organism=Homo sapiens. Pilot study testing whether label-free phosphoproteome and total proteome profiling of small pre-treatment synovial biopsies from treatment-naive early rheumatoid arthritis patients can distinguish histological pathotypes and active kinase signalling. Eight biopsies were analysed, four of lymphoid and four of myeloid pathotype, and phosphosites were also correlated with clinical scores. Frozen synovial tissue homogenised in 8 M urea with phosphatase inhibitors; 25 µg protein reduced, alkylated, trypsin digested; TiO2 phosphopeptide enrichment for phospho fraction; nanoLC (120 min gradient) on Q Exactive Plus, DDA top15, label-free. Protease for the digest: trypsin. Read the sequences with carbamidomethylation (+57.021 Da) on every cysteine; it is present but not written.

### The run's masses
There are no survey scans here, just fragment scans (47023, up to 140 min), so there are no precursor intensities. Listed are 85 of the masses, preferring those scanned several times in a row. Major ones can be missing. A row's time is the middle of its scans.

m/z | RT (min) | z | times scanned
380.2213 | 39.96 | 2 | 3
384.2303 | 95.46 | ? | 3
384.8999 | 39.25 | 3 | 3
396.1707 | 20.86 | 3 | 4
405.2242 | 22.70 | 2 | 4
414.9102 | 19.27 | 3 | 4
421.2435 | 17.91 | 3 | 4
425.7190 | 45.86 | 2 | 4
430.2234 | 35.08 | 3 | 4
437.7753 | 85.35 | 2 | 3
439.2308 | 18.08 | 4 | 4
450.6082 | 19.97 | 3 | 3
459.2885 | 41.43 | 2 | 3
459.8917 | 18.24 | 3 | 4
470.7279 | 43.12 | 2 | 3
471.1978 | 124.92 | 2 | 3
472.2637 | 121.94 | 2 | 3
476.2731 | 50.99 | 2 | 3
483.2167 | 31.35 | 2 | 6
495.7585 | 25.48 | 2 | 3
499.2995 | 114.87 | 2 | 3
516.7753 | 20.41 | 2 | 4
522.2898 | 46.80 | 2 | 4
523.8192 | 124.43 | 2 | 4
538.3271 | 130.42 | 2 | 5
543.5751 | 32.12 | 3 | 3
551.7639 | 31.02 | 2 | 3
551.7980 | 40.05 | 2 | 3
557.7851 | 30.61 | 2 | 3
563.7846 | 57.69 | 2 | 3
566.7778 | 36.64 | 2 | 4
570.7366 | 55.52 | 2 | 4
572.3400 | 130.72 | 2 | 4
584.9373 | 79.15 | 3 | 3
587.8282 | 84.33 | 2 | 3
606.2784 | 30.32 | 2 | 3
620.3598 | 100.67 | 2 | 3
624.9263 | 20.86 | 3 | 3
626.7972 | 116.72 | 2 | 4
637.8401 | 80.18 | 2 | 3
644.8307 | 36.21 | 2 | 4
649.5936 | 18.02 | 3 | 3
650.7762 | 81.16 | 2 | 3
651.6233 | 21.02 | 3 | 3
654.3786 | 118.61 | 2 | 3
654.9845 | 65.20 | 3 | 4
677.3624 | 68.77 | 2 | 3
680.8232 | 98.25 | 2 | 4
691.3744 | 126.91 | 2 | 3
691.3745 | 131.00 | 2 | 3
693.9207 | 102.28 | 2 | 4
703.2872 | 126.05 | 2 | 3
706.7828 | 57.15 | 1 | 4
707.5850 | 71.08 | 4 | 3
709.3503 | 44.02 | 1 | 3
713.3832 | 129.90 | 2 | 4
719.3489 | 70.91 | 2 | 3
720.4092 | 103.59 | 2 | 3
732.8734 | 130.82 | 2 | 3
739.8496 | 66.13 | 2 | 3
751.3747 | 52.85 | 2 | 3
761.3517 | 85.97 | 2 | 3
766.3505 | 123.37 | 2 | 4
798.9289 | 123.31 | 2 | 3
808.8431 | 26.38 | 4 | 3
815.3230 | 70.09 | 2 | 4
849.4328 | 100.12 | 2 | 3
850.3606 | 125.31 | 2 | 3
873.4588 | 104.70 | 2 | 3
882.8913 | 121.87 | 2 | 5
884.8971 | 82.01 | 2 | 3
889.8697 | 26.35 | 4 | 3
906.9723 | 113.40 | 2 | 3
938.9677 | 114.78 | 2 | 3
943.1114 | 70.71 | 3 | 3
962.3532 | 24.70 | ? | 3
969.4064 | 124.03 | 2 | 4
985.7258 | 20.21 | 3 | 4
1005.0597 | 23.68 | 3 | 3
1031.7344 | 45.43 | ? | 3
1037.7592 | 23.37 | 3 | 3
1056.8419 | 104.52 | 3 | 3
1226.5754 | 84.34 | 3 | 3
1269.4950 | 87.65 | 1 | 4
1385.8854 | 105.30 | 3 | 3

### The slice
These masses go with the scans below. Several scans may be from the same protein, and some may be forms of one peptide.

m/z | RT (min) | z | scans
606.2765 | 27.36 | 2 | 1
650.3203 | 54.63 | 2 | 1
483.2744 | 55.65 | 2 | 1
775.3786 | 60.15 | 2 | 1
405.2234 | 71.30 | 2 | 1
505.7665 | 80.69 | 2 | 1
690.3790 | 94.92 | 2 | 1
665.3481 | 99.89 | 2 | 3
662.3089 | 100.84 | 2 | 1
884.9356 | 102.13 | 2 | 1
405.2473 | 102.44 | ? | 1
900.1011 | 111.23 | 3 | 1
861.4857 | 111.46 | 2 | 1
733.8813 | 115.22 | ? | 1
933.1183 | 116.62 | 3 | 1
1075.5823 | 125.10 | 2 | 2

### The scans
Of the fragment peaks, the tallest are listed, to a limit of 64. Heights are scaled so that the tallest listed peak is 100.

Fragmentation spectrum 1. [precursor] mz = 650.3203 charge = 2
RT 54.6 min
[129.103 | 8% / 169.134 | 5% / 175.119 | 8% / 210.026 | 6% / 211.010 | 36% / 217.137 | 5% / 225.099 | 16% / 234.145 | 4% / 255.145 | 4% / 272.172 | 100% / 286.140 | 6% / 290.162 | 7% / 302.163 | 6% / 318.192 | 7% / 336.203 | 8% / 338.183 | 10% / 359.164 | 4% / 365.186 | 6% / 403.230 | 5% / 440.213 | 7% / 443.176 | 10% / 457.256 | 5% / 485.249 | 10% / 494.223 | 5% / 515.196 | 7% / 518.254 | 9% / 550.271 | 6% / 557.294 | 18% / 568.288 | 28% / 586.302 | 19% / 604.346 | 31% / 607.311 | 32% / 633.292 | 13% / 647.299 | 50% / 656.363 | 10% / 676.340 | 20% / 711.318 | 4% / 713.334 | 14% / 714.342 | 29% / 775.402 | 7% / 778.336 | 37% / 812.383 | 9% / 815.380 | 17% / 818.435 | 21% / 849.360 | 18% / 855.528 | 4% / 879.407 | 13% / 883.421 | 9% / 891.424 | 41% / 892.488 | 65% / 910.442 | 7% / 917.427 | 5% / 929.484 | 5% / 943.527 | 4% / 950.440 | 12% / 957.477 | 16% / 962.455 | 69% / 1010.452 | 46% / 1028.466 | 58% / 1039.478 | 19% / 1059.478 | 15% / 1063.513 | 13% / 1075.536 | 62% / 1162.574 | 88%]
Matches:
1) HSIFTPETN(deam)PR (99%)
Source protein: Plasminogen (PLG, P00747)
What each peak is: 175.119 (y1); 225.099 (b2); 255.145 (y2-NH3); 272.172 (y2); 338.183 (b3); 443.176 (PETN(deam) internal); 457.256 (a4); 485.249 (b4); 568.288 (b5-H2O); 586.302 (b5); 714.342 (y6); 812.383 (b7); 815.380 (y7); 962.455 (y8); 1010.452 (b9-H2O); 1028.466 (b9); 1075.536 (y9); 1162.574 (y10)

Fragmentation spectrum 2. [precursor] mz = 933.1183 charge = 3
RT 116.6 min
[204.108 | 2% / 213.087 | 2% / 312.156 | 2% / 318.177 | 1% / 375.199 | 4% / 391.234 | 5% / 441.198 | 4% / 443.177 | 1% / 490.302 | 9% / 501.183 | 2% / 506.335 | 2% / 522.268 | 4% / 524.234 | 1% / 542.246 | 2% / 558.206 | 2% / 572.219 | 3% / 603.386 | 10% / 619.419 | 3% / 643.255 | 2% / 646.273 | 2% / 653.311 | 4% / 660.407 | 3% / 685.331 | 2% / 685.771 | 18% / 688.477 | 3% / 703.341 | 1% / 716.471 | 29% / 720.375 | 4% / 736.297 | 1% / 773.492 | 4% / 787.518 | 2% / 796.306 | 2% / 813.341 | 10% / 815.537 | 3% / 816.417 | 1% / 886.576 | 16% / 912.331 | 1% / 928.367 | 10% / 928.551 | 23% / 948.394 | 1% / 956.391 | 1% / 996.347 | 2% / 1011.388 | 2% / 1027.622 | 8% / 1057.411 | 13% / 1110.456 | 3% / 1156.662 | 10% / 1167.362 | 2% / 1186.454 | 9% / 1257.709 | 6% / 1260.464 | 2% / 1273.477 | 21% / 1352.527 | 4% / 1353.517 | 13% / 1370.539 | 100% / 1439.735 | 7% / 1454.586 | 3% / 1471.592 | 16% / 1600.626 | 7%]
Matches:
1) VAPPPVVLLPDVETPSEEDCMFGNGK (99%)
Source protein: Plasminogen (PLG, P00747)
What each peak is: 213.087 (PD internal); 312.156 (PDV internal); 318.177 (y3); 375.199 (y4); 391.234 (PPPV internal); 441.198 (PDVE internal); 443.177 (PSEE internal); 490.302 (PPPVV internal); 506.335 (PPVVL internal); 522.268 (y5); 542.246 (PDVET internal); 558.206 (PSEED internal); 603.386 (PPPVVL internal); 619.419 (PPVVLL internal); 653.311 (y6); 660.407 (b7); 685.771 (y12++); 736.297 (y13++); 773.492 (b8); 796.306 (y7-NH3); 813.341 (y7); 886.576 (b9); 928.367 (y8); 956.391 (y17++); 1057.411 (y9); 1186.454 (y10); 1273.477 (y11); 1352.527 (y12-H2O); 1353.517 (y12-NH3); 1370.539 (y12); 1471.592 (y13); 1600.626 (y14)

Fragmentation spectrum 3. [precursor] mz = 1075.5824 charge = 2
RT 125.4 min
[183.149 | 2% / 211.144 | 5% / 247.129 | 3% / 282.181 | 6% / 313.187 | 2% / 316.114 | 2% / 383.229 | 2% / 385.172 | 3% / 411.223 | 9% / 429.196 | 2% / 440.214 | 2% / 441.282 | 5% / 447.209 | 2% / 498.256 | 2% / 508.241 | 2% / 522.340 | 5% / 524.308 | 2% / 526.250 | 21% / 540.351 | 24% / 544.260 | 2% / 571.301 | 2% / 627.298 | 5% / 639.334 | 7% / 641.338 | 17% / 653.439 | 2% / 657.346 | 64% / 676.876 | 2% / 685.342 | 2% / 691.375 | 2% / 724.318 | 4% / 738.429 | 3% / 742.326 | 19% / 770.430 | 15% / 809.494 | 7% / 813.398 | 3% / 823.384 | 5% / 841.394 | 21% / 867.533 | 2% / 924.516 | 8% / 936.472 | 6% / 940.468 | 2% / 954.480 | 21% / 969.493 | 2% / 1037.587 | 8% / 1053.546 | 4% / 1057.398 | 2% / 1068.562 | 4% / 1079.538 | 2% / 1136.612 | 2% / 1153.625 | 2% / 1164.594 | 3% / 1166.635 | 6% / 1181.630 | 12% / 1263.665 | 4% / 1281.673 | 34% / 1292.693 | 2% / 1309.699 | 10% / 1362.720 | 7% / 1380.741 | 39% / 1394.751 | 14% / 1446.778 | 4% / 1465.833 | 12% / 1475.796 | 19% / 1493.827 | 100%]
Matches:
1) LAQKVPTADLEDVLPLAEDI (99%)
Source protein: Vitamin D-binding protein (GC, P02774)
What each peak is: 183.149 (LP-CO internal); 211.144 (LP internal); 247.129 (y2); 282.181 (PLA internal); 313.187 (b3); 316.114 (AED internal); 385.172 (PTAD internal); 411.223 (PLAE internal); 429.196 (y4-H2O); 441.282 (b4); 447.209 (y4); 498.256 (PTADL internal); 522.340 (b5-H2O); 526.250 (PLAED internal); 540.351 (b5); 627.298 (PTADLE internal); 639.334 (y6-H2O); 641.338 (b12++); 657.346 (y6); 770.430 (y7); 809.494 (b8); 924.516 (b9); 1166.635 (b11); 1263.665 (b12-H2O); 1281.673 (b12); 1362.720 (b13-H2O); 1380.741 (b13); 1465.833 (a14); 1493.827 (b14)

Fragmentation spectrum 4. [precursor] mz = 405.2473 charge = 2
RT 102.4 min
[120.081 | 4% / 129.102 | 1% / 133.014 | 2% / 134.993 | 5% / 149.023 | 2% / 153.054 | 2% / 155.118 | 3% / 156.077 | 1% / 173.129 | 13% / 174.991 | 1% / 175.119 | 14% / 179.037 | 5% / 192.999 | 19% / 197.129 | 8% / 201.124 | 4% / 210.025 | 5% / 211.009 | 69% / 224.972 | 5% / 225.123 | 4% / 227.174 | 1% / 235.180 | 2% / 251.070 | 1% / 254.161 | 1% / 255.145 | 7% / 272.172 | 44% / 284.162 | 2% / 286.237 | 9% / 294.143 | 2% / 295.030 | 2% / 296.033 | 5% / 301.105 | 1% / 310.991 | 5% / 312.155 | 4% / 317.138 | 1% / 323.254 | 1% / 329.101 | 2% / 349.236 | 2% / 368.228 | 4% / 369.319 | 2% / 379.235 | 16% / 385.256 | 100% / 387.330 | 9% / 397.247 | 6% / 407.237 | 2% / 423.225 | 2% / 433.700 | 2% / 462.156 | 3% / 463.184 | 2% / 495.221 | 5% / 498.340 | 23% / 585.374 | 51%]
Matches:
1) (pyro)-QLSILPR (50%)
2) (pyro)-QLSLLPR (50%)
Source protein: Spliceosome associated factor 3, U4/U6 recycling protein (SART3, Q15020) (or a close relative)
What each peak is (top candidate): 173.129 (LS-CO internal); 175.119 (y1); 197.129 (a2); 201.124 (LS internal); 225.123 (b2); 227.174 (IL internal); 254.161 (y2-H2O); 255.145 (y2-NH3); 272.172 (y2); 284.162 (a3); 294.143 (b3-H2O); 312.155 (b3); 368.228 (y3-NH3); 385.256 (y3); 498.340 (y4); 585.374 (y5)

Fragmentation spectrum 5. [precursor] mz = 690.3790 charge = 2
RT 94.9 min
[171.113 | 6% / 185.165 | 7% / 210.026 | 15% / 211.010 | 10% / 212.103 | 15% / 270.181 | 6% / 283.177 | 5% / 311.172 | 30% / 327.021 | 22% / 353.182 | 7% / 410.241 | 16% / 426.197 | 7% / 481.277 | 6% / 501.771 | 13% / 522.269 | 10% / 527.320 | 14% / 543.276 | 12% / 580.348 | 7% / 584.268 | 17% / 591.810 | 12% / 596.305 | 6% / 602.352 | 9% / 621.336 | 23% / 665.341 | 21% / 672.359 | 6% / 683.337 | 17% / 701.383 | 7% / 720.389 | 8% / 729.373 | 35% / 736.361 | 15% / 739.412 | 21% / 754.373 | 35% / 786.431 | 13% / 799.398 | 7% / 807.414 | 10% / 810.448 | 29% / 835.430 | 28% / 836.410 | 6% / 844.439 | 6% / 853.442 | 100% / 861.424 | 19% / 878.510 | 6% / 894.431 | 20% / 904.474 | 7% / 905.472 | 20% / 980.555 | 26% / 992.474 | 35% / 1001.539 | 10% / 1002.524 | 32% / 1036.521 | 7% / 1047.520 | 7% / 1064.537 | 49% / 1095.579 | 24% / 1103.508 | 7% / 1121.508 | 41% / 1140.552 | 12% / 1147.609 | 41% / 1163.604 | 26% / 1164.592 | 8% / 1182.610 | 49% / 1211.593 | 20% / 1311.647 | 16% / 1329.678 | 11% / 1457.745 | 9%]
Matches:
1) VAVSADPNVPNVVV (99%)
Source protein: Rho GDP-dissociation inhibitor 1 (ARHGDIA, P52565)
What each peak is: 171.113 (b2); 270.181 (b3); 311.172 (PNV internal); 410.241 (b5-H2O); 426.197 (DPNV internal); 522.269 (PNVPN internal); 527.320 (y5); 543.276 (b6); 621.336 (PNVPNV internal); 736.361 (b8-H2O); 754.373 (b8); 835.430 (b9-H2O); 836.410 (b9-NH3); 853.442 (b9); 1047.520 (b11-NH3); 1064.537 (b11); 1163.604 (b12)

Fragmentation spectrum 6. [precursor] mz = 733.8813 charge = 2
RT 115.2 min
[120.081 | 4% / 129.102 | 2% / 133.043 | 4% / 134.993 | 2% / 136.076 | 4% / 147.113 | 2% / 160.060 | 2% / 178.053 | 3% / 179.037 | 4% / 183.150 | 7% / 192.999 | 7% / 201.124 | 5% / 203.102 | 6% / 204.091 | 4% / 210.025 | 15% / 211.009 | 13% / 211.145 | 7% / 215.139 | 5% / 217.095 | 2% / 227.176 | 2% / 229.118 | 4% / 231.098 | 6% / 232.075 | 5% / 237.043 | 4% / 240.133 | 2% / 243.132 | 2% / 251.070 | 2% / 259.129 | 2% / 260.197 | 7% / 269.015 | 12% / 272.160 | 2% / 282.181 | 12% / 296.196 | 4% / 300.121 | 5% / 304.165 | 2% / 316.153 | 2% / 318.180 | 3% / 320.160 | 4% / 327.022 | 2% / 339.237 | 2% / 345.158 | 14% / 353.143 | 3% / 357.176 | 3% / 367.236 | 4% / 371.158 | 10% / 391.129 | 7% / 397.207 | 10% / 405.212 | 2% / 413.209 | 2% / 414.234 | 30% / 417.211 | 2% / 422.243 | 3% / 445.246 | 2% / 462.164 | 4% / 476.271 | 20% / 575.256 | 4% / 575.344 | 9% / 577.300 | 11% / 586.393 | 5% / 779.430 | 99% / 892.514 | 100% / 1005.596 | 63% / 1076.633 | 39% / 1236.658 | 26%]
Matches:
1) TECALLGFVTDLK (99%)
Source protein: Plasma membrane calcium-transporting ATPase 4 (ATP2B4, P23634)
What each peak is: 120.081 (imm. F); 129.102 (y1-H2O); 133.043 (imm. C(cam)); 147.113 (y1); 201.124 (VT internal); 203.102 (a2); 227.176 (LL internal); 229.118 (DL internal); 231.098 (b2); 232.075 (CA internal); 260.197 (y2); 304.165 (GFV internal); 318.180 (LGF internal); 345.158 (CAL internal); 391.129 (b3); 405.212 (GFVT internal); 462.164 (b4); 476.271 (y4); 575.256 (b5); 575.344 (y5); 779.430 (y7); 892.514 (y8); 1005.596 (y9); 1076.633 (y10); 1236.658 (y11)

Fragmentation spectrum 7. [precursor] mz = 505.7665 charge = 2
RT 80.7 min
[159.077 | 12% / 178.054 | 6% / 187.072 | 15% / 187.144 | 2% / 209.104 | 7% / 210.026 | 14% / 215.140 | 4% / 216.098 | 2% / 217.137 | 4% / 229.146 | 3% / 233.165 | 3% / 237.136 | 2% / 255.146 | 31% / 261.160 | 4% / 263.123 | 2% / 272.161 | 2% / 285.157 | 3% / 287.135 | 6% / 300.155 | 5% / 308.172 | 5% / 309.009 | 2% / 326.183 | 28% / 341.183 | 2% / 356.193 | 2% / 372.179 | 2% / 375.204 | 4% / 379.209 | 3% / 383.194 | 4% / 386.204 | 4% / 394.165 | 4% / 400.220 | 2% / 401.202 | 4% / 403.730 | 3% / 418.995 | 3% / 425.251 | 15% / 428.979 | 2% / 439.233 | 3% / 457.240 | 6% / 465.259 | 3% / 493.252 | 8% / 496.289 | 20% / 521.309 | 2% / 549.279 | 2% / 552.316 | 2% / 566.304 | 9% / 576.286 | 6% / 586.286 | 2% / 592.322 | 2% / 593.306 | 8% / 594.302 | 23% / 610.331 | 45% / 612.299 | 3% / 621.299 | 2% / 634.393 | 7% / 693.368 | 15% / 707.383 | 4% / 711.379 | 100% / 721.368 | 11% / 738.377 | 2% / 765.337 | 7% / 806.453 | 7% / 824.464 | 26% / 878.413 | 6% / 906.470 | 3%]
Matches:
1) DALTQINVH (95%)
Source protein: Plasma membrane calcium-transporting ATPase 4 (ATP2B4, P23634)
What each peak is: 159.077 (a2); 187.072 (b2); 187.144 (LT-CO internal); 215.140 (LT internal); 237.136 (y2-H2O); 255.146 (y2); 272.161 (a3); 300.155 (b3); 356.193 (y6++); 383.194 (b4-H2O); 401.202 (b4); 403.730 (y7-H2O++); 457.240 (TQIN internal); 593.306 (y5-NH3); 610.331 (y5); 693.368 (y6-H2O); 711.379 (y6); 738.377 (b7-H2O); 806.453 (y7-H2O); 824.464 (y7)

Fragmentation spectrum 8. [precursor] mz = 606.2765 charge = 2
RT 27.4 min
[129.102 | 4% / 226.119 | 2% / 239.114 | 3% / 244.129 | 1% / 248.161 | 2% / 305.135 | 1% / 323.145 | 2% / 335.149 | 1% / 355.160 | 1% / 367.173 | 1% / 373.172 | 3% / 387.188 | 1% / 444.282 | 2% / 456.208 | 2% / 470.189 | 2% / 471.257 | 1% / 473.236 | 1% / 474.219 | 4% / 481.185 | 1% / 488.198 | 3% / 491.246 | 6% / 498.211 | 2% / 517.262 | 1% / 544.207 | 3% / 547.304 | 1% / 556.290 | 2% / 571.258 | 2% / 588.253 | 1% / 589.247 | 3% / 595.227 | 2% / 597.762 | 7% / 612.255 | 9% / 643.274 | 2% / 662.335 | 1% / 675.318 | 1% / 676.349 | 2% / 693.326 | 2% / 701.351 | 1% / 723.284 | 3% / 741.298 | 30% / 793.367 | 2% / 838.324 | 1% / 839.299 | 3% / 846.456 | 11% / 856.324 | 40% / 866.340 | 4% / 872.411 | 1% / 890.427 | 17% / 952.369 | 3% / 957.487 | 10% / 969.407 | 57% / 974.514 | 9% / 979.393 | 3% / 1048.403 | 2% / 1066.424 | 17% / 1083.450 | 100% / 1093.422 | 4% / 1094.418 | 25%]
Matches:
1) KNLDENYCR (99%)
Source protein: Plasminogen (PLG, P00747)
What each peak is: 226.119 (b2-NH3); 335.149 (y2); 471.257 (b4); 481.185 (y3-NH3); 498.211 (y3); 595.227 (y4-NH3); 597.762 (precursor-NH3++); 612.255 (y4); 723.284 (y5-H2O); 741.298 (y5); 839.299 (y6-NH3); 856.324 (y6); 969.407 (y7); 1066.424 (y8-NH3); 1083.450 (y8)

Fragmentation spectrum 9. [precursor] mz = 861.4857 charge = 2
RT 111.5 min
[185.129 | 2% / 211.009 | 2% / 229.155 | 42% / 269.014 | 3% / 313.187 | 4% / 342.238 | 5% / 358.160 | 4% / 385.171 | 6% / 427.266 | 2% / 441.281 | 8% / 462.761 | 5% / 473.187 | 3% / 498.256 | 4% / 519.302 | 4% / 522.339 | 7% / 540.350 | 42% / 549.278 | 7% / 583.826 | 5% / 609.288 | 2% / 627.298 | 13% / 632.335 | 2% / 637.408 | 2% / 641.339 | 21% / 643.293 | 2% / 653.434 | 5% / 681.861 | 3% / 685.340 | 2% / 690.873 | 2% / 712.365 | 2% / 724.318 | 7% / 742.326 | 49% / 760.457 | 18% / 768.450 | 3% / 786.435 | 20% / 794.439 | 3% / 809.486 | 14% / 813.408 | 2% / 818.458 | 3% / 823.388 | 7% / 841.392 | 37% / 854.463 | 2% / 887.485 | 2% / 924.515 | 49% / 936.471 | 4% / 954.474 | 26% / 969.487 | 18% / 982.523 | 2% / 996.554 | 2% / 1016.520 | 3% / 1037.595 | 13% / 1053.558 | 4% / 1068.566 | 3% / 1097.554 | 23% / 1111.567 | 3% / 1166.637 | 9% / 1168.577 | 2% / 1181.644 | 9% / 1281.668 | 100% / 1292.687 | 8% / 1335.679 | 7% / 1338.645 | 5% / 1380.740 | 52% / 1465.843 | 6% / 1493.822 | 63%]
Compared with scan 3, the neutral mass is about 428.19 Da lighter. The peaks in common include scan 3's b5, b8, b9, b11, b12, b12++, b13 and b14. Moved by the same mass: that scan's y6 to 229.155 (y2 here), y7 to 342.238 (y3 here).
Matches:
1) LAQKVPTADLEDVLPL (99%)
Source protein: Vitamin D-binding protein (GC, P02774)
What each peak is: 185.129 (b2); 229.155 (y2); 313.187 (b3); 342.238 (y3); 358.160 (DLE internal); 385.171 (PTAD internal); 427.266 (AQKV internal); 441.281 (b4); 462.761 (b9++); 473.187 (DLED internal); 498.256 (PTADL internal); 519.302 (b10++); 522.339 (b5-H2O); 540.350 (b5); 583.826 (b11++); 627.298 (PTADLE internal); 632.335 (b12-H2O++); 637.408 (b6); 641.339 (b12++); 681.861 (b13-H2O++); 690.873 (b13++); 809.486 (b8); 924.515 (b9); 1037.595 (b10); 1166.637 (b11); 1281.668 (b12); 1380.740 (b13); 1493.822 (b14)

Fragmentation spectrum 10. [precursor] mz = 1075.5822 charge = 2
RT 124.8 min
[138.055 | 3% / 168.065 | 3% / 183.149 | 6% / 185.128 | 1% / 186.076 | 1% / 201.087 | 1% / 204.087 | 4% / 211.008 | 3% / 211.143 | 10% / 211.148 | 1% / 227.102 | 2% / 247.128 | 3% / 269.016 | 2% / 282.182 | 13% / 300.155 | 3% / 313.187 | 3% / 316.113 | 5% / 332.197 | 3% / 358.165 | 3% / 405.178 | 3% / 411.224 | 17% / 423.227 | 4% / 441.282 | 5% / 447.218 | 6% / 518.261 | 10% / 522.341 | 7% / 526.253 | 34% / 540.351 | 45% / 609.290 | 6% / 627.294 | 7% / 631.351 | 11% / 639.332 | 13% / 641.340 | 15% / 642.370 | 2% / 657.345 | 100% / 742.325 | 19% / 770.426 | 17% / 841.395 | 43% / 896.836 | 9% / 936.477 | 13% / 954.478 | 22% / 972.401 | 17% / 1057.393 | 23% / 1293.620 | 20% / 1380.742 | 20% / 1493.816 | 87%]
The same precursor as scan 3. Recurring here: that scan's b4, b5, b12++, b13, b14, y2, y6 and y7.
Matches:
1) LAQKVPTADLEDVLPLAEDI (90%)
Source protein: Vitamin D-binding protein (GC, P02774)
What each peak is: 183.149 (LP-CO internal); 185.128 (b2); 201.087 (AE internal); 211.143 (LP internal); 247.128 (y2); 282.182 (PLA internal); 300.155 (ADL internal); 313.187 (b3); 316.113 (AED internal); 411.224 (PLAE internal); 441.282 (b4); 522.341 (b5-H2O); 526.253 (PLAED internal); 540.351 (b5); 627.294 (PTADLE internal); 639.332 (y6-H2O); 641.340 (b12++); 657.345 (y6); 770.426 (y7); 1380.742 (b13); 1493.816 (b14)

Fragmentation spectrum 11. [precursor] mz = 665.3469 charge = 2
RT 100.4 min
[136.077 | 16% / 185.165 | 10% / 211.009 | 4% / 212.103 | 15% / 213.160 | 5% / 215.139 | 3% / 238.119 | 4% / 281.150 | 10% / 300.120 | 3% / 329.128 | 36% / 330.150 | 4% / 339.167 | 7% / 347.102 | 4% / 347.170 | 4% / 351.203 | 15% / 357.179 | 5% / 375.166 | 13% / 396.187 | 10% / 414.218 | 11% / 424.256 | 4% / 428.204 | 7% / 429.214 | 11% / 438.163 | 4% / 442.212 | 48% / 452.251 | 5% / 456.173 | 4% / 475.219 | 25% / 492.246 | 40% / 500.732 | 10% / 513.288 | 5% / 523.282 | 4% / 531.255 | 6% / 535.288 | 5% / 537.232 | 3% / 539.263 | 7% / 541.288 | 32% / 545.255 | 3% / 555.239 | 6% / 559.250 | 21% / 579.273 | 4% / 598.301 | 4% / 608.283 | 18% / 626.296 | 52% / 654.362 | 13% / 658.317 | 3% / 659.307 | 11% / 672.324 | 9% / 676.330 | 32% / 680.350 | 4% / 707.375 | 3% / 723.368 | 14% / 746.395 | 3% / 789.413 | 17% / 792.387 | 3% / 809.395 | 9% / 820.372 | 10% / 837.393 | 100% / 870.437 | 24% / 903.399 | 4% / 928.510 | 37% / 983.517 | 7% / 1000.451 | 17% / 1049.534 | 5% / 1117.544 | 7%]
Matches:
1) VIPACLPSPNYV (99%)
Source protein: Plasminogen (PLG, P00747)
What each peak is: 136.077 (imm. Y); 185.165 (a2); 213.160 (b2); 281.150 (y2); 329.128 (PAC internal); 375.166 (PNY internal); 396.187 (PSPN internal); 442.212 (IPAC internal); 475.219 (y4-NH3); 492.246 (y4); 513.288 (a5); 539.263 (PACLP internal); 541.288 (b5); 559.250 (PSPNY internal); 579.273 (y5); 626.296 (PACLPS internal); 654.362 (b6); 658.317 (y6-H2O); 659.307 (y6-NH3); 676.330 (y6); 789.413 (y7); 1049.534 (b10); 1117.544 (y10)

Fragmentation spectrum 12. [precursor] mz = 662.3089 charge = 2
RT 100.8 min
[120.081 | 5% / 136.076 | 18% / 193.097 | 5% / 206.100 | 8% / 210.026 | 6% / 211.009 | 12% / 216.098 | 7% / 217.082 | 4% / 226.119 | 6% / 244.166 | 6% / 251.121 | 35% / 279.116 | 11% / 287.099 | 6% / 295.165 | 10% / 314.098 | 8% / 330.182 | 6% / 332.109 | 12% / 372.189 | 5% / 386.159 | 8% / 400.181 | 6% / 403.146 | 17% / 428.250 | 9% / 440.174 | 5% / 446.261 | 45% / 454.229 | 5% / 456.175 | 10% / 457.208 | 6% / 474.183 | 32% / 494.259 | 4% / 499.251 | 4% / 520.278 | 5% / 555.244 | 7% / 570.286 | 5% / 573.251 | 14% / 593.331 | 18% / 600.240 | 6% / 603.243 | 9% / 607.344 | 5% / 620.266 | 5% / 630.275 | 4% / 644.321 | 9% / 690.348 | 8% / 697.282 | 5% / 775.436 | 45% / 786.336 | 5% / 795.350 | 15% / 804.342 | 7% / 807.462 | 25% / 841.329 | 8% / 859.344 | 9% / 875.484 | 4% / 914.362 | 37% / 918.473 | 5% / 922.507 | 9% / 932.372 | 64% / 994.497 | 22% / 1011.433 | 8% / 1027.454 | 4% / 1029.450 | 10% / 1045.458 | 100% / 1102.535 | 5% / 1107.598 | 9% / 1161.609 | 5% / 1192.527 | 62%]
Matches:
1) DTDAAVGDNIGYI (99%)
Source protein: Actin-related protein 2/3 complex subunit 2 (ARPC2, O15144)
What each peak is: 136.076 (imm. Y); 217.082 (b2); 287.099 (GDN internal); 295.165 (y2); 314.098 (b3-H2O); 332.109 (b3); 400.181 (GDNI internal); 403.146 (b4); 456.175 (b5-H2O); 474.183 (b5); 555.244 (b6-H2O); 573.251 (b6); 630.275 (b7); 841.329 (b9-H2O); 859.344 (b9); 1011.433 (b11-H2O); 1029.450 (b11)

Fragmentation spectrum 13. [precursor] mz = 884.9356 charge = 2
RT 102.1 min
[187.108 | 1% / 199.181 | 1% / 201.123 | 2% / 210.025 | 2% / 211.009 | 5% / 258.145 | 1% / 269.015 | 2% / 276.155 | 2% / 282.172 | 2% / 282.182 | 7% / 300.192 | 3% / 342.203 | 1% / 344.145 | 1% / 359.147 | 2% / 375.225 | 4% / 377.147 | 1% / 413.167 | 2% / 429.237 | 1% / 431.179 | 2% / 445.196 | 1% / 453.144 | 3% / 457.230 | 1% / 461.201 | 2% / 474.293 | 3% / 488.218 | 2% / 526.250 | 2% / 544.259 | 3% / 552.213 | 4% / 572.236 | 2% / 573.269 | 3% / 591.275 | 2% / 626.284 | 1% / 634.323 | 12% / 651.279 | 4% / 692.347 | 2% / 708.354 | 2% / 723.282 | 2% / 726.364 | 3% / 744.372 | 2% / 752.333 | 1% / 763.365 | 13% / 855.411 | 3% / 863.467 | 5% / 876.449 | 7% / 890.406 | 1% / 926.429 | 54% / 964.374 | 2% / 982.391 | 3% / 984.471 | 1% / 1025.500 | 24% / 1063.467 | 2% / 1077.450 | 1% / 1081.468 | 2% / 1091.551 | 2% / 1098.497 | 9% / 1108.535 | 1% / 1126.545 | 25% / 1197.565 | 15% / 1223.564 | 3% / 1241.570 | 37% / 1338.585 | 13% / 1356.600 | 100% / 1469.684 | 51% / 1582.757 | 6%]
Matches:
1) VSLLDDTVYECVVEK (99%)
Source protein: Protein 4.1 (EPB41, P11171)
What each peak is: 187.108 (b2); 201.123 (SL internal); 258.145 (y2-H2O); 276.155 (y2); 282.182 (b3-H2O); 300.192 (b3); 342.203 (LLD internal); 344.145 (LDD internal); 375.225 (y3); 429.237 (SLLD internal); 431.179 (DDTV internal); 445.196 (LDDT internal); 453.144 (YEC internal); 457.230 (LLDD internal); 474.293 (y4); 488.218 (ECVV internal); 552.213 (VYEC internal); 634.323 (y5); 726.364 (b7-H2O); 744.372 (b7); 763.365 (y6); 926.429 (y7); 1025.500 (y8); 1108.535 (y9-H2O); 1126.545 (y9); 1223.564 (y10-H2O); 1241.570 (y10); 1338.585 (y11-H2O); 1356.600 (y11); 1469.684 (y12); 1582.757 (y13)

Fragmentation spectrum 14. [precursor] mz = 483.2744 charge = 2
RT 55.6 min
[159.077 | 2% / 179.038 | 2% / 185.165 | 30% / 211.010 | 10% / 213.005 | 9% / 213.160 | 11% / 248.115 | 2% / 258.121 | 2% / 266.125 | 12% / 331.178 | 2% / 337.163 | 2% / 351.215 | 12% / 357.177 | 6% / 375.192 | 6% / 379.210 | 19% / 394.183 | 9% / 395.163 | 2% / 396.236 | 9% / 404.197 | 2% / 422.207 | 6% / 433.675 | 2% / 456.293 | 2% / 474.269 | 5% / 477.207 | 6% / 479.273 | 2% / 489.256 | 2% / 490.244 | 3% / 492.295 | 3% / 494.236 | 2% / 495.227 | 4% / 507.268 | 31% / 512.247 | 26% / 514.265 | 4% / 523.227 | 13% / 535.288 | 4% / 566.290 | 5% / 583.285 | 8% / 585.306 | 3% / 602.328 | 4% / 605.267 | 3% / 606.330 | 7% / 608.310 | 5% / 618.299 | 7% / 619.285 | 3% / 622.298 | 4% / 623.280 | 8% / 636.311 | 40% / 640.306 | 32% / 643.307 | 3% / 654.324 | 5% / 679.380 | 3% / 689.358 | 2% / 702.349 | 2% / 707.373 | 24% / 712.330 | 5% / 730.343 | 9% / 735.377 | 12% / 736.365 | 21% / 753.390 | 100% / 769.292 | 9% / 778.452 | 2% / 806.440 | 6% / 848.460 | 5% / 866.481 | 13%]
Matches:
1) VILGAHQEV (99%)
Source protein: Plasminogen (PLG, P00747) (or a close relative)
What each peak is: 185.165 (a2); 213.160 (b2); 248.115 (y4-NH3++); 266.125 (HQ internal); 337.163 (AHQ internal); 357.177 (y3-H2O); 375.192 (y3); 379.210 (LGAH internal); 394.183 (GAHQ internal); 474.269 (precursor-H2O++); 494.236 (y4-H2O); 512.247 (y4); 583.285 (y5); 622.298 (y6-H2O); 623.280 (y6-NH3); 640.306 (y6); 735.377 (y7-H2O); 736.365 (y7-NH3); 753.390 (y7); 848.460 (b8); 866.481 (y8)

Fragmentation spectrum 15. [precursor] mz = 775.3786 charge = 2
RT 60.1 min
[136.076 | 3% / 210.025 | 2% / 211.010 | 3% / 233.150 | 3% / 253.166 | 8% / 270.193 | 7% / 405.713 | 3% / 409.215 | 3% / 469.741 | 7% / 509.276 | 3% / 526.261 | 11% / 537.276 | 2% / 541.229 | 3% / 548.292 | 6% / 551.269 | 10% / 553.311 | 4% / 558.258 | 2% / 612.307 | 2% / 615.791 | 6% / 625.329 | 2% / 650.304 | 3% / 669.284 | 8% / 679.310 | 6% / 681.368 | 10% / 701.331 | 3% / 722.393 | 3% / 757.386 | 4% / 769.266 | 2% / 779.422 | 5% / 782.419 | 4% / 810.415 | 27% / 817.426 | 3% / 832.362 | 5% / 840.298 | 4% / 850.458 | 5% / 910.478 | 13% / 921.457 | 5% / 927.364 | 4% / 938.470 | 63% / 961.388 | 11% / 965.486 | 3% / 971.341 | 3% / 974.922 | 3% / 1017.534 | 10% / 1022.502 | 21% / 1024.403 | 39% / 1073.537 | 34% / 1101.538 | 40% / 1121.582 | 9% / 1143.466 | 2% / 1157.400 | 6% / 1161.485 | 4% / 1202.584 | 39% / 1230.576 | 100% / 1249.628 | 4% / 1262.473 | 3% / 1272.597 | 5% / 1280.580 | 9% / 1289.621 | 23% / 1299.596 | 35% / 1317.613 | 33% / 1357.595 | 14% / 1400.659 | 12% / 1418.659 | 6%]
Matches:
1) IRPGEQEQYESTI (99%)
Source protein: Protein 4.1 (EPB41, P11171)
What each peak is: 136.076 (imm. Y); 233.150 (y2); 253.166 (b2-NH3); 270.193 (b2); 405.713 (b7++); 469.741 (b8++); 541.229 (PGEQE internal); 551.269 (b9++); 553.311 (b5); 615.791 (b10++); 650.304 (b11-H2O++); 669.284 (PGEQEQ internal); 681.368 (b6); 782.419 (a7); 810.415 (b7); 910.478 (a8); 921.457 (b8-NH3); 938.470 (b8); 1073.537 (a9); 1101.538 (b9); 1202.584 (a10); 1230.576 (b10); 1280.580 (y11); 1289.621 (a11); 1299.596 (b11-H2O); 1317.613 (b11); 1400.659 (b12-H2O); 1418.659 (b12)

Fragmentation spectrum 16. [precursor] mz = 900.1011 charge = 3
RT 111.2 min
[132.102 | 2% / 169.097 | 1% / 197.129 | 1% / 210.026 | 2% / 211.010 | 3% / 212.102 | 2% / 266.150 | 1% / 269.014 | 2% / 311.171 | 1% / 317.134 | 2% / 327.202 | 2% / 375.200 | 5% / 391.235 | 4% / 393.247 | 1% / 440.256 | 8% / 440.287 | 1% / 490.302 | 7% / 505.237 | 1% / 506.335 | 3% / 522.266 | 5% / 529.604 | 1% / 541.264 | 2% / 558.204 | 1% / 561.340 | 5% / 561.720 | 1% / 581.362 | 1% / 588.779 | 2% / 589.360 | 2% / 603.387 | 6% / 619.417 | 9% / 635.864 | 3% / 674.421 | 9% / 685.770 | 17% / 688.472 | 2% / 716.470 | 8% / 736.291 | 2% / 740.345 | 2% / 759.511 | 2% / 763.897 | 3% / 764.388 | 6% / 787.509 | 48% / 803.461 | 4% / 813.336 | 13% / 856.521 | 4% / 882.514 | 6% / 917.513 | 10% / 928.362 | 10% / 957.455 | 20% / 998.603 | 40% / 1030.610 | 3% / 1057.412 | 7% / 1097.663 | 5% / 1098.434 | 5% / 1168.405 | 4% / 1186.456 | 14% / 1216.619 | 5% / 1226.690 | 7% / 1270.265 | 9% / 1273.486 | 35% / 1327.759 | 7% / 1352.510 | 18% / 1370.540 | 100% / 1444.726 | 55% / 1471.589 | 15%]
Relative to scan 2, the neutral mass is about 99.05 Da lighter. The peaks in common include scan 2's y8, y9, y10, y11, y12, y12++, y13 and y13++. Shifted by that mass: scan 2's b9 to 787.509 (b8 here).
Matches:
1) APPPVVLLPDVETPSEEDCMFGNGK (90%)
Source protein: Plasminogen (PLG, P00747)
What each peak is: 169.097 (b2); 197.129 (PV internal); 266.150 (b3); 375.200 (y4); 391.235 (PPPV internal); 393.247 (PPVV internal); 490.302 (PPPVV internal); 505.237 (y5-NH3); 506.335 (PPVVL internal); 522.266 (y5); 558.204 (PSEED internal); 561.340 (b6); 603.387 (PPPVVL internal); 619.417 (PPVVLL internal); 674.421 (b7); 685.770 (y12++); 736.291 (y13++); 759.511 (a8); 787.509 (b8); 813.336 (y7); 928.362 (y8); 1057.412 (y9); 1186.456 (y10); 1273.486 (y11); 1352.510 (y12-H2O); 1370.540 (y12); 1471.589 (y13)

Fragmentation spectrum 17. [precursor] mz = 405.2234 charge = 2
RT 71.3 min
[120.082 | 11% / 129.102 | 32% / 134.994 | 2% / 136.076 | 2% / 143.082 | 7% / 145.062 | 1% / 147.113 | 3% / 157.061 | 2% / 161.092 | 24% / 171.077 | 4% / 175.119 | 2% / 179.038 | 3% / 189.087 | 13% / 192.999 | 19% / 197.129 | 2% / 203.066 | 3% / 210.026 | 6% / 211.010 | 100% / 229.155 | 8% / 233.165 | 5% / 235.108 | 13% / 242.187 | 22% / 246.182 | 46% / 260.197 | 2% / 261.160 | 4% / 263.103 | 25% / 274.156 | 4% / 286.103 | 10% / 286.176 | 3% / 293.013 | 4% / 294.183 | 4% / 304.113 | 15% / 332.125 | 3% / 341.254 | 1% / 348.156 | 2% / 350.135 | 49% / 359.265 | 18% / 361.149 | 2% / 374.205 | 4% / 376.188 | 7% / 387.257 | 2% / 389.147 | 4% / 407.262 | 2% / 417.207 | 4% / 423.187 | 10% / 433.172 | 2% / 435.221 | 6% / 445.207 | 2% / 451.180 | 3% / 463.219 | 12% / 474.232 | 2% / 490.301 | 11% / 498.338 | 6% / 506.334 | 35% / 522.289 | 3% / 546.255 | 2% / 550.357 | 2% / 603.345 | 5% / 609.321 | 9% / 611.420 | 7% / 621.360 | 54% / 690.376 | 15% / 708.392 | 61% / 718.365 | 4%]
Matches:
1) TSDFLKV (99%)
Source protein: Actin-related protein 2/3 complex subunit 2 (ARPC2, O15144)
What each peak is: 120.082 (imm. F); 161.092 (a2); 171.077 (b2-H2O); 189.087 (b2); 203.066 (SD internal); 229.155 (y2-NH3); 233.165 (FL-CO internal); 235.108 (DF-CO internal); 242.187 (LK internal); 246.182 (y2); 261.160 (FL internal); 263.103 (DF internal); 286.103 (b3-H2O); 304.113 (b3); 332.125 (SDF-H2O internal); 341.254 (y3-H2O); 350.135 (SDF internal); 359.265 (y3); 376.188 (DFL internal); 423.187 (a4); 433.172 (b4-H2O); 451.180 (b4); 463.219 (SDFL internal); 506.334 (y4); 546.255 (b5-H2O); 603.345 (y5-H2O); 621.360 (y5); 690.376 (y6-H2O); 708.392 (y6)

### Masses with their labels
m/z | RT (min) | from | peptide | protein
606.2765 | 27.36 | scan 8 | KNLDENYCR | PLG
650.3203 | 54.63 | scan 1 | HSIFTPETN(deam)PR | PLG
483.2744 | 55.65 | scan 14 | VILGAHQEV | PLG (or a close relative)
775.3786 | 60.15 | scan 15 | IRPGEQEQYESTI | EPB41
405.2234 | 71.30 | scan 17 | TSDFLKV | ARPC2
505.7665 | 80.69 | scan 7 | DALTQINVH | ATP2B4
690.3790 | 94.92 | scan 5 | VAVSADPNVPNVVV | ARHGDIA
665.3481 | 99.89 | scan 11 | VIPACLPSPNYV | PLG
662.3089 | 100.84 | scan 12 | DTDAAVGDNIGYI | ARPC2
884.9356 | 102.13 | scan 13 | VSLLDDTVYECVVEK | EPB41
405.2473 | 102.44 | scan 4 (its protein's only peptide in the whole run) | (pyro)-QLSILPR (I or L uncertain) | SART3 (or a close relative) (rests on one peptide)
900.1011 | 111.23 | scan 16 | APPPVVLLPDVETPSEEDCMFGNGK | PLG
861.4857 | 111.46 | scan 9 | LAQKVPTADLEDVLPL | GC
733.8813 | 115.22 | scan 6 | TECALLGFVTDLK | ATP2B4
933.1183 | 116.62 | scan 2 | VAPPPVVLLPDVETPSEEDCMFGNGK | PLG
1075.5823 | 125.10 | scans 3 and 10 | LAQKVPTADLEDVLPLAEDI | GC

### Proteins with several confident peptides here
- Scans 1, 2, 8, 11, 14 and 16: 6 peptides of Plasminogen (PLG, P00747). These scans cover residues 317-325, 462-487, 513-523, 635-643 and 681-692 of its 810 residues. 1 of the peptides could also come from a close relative.
- Scans 3, 9 and 10: 2 peptides of Vitamin D-binding protein (GC, P02774). These scans cover residues 239-258 of its 474 residues.
- Scans 6 and 7: 2 peptides of Plasma membrane calcium-transporting ATPase 4 (ATP2B4, P23634). These scans cover residues 39-47 and 535-547 of its 1241 residues.
- Scans 12 and 17: 2 peptides of Actin-related protein 2/3 complex subunit 2 (ARPC2, O15144). These scans cover residues 211-223 and 270-276 of its 300 residues.
- Scans 13 and 15: 2 peptides of Protein 4.1 (EPB41, P11171). These scans cover residues 214-228 and 451-463 of its 864 residues.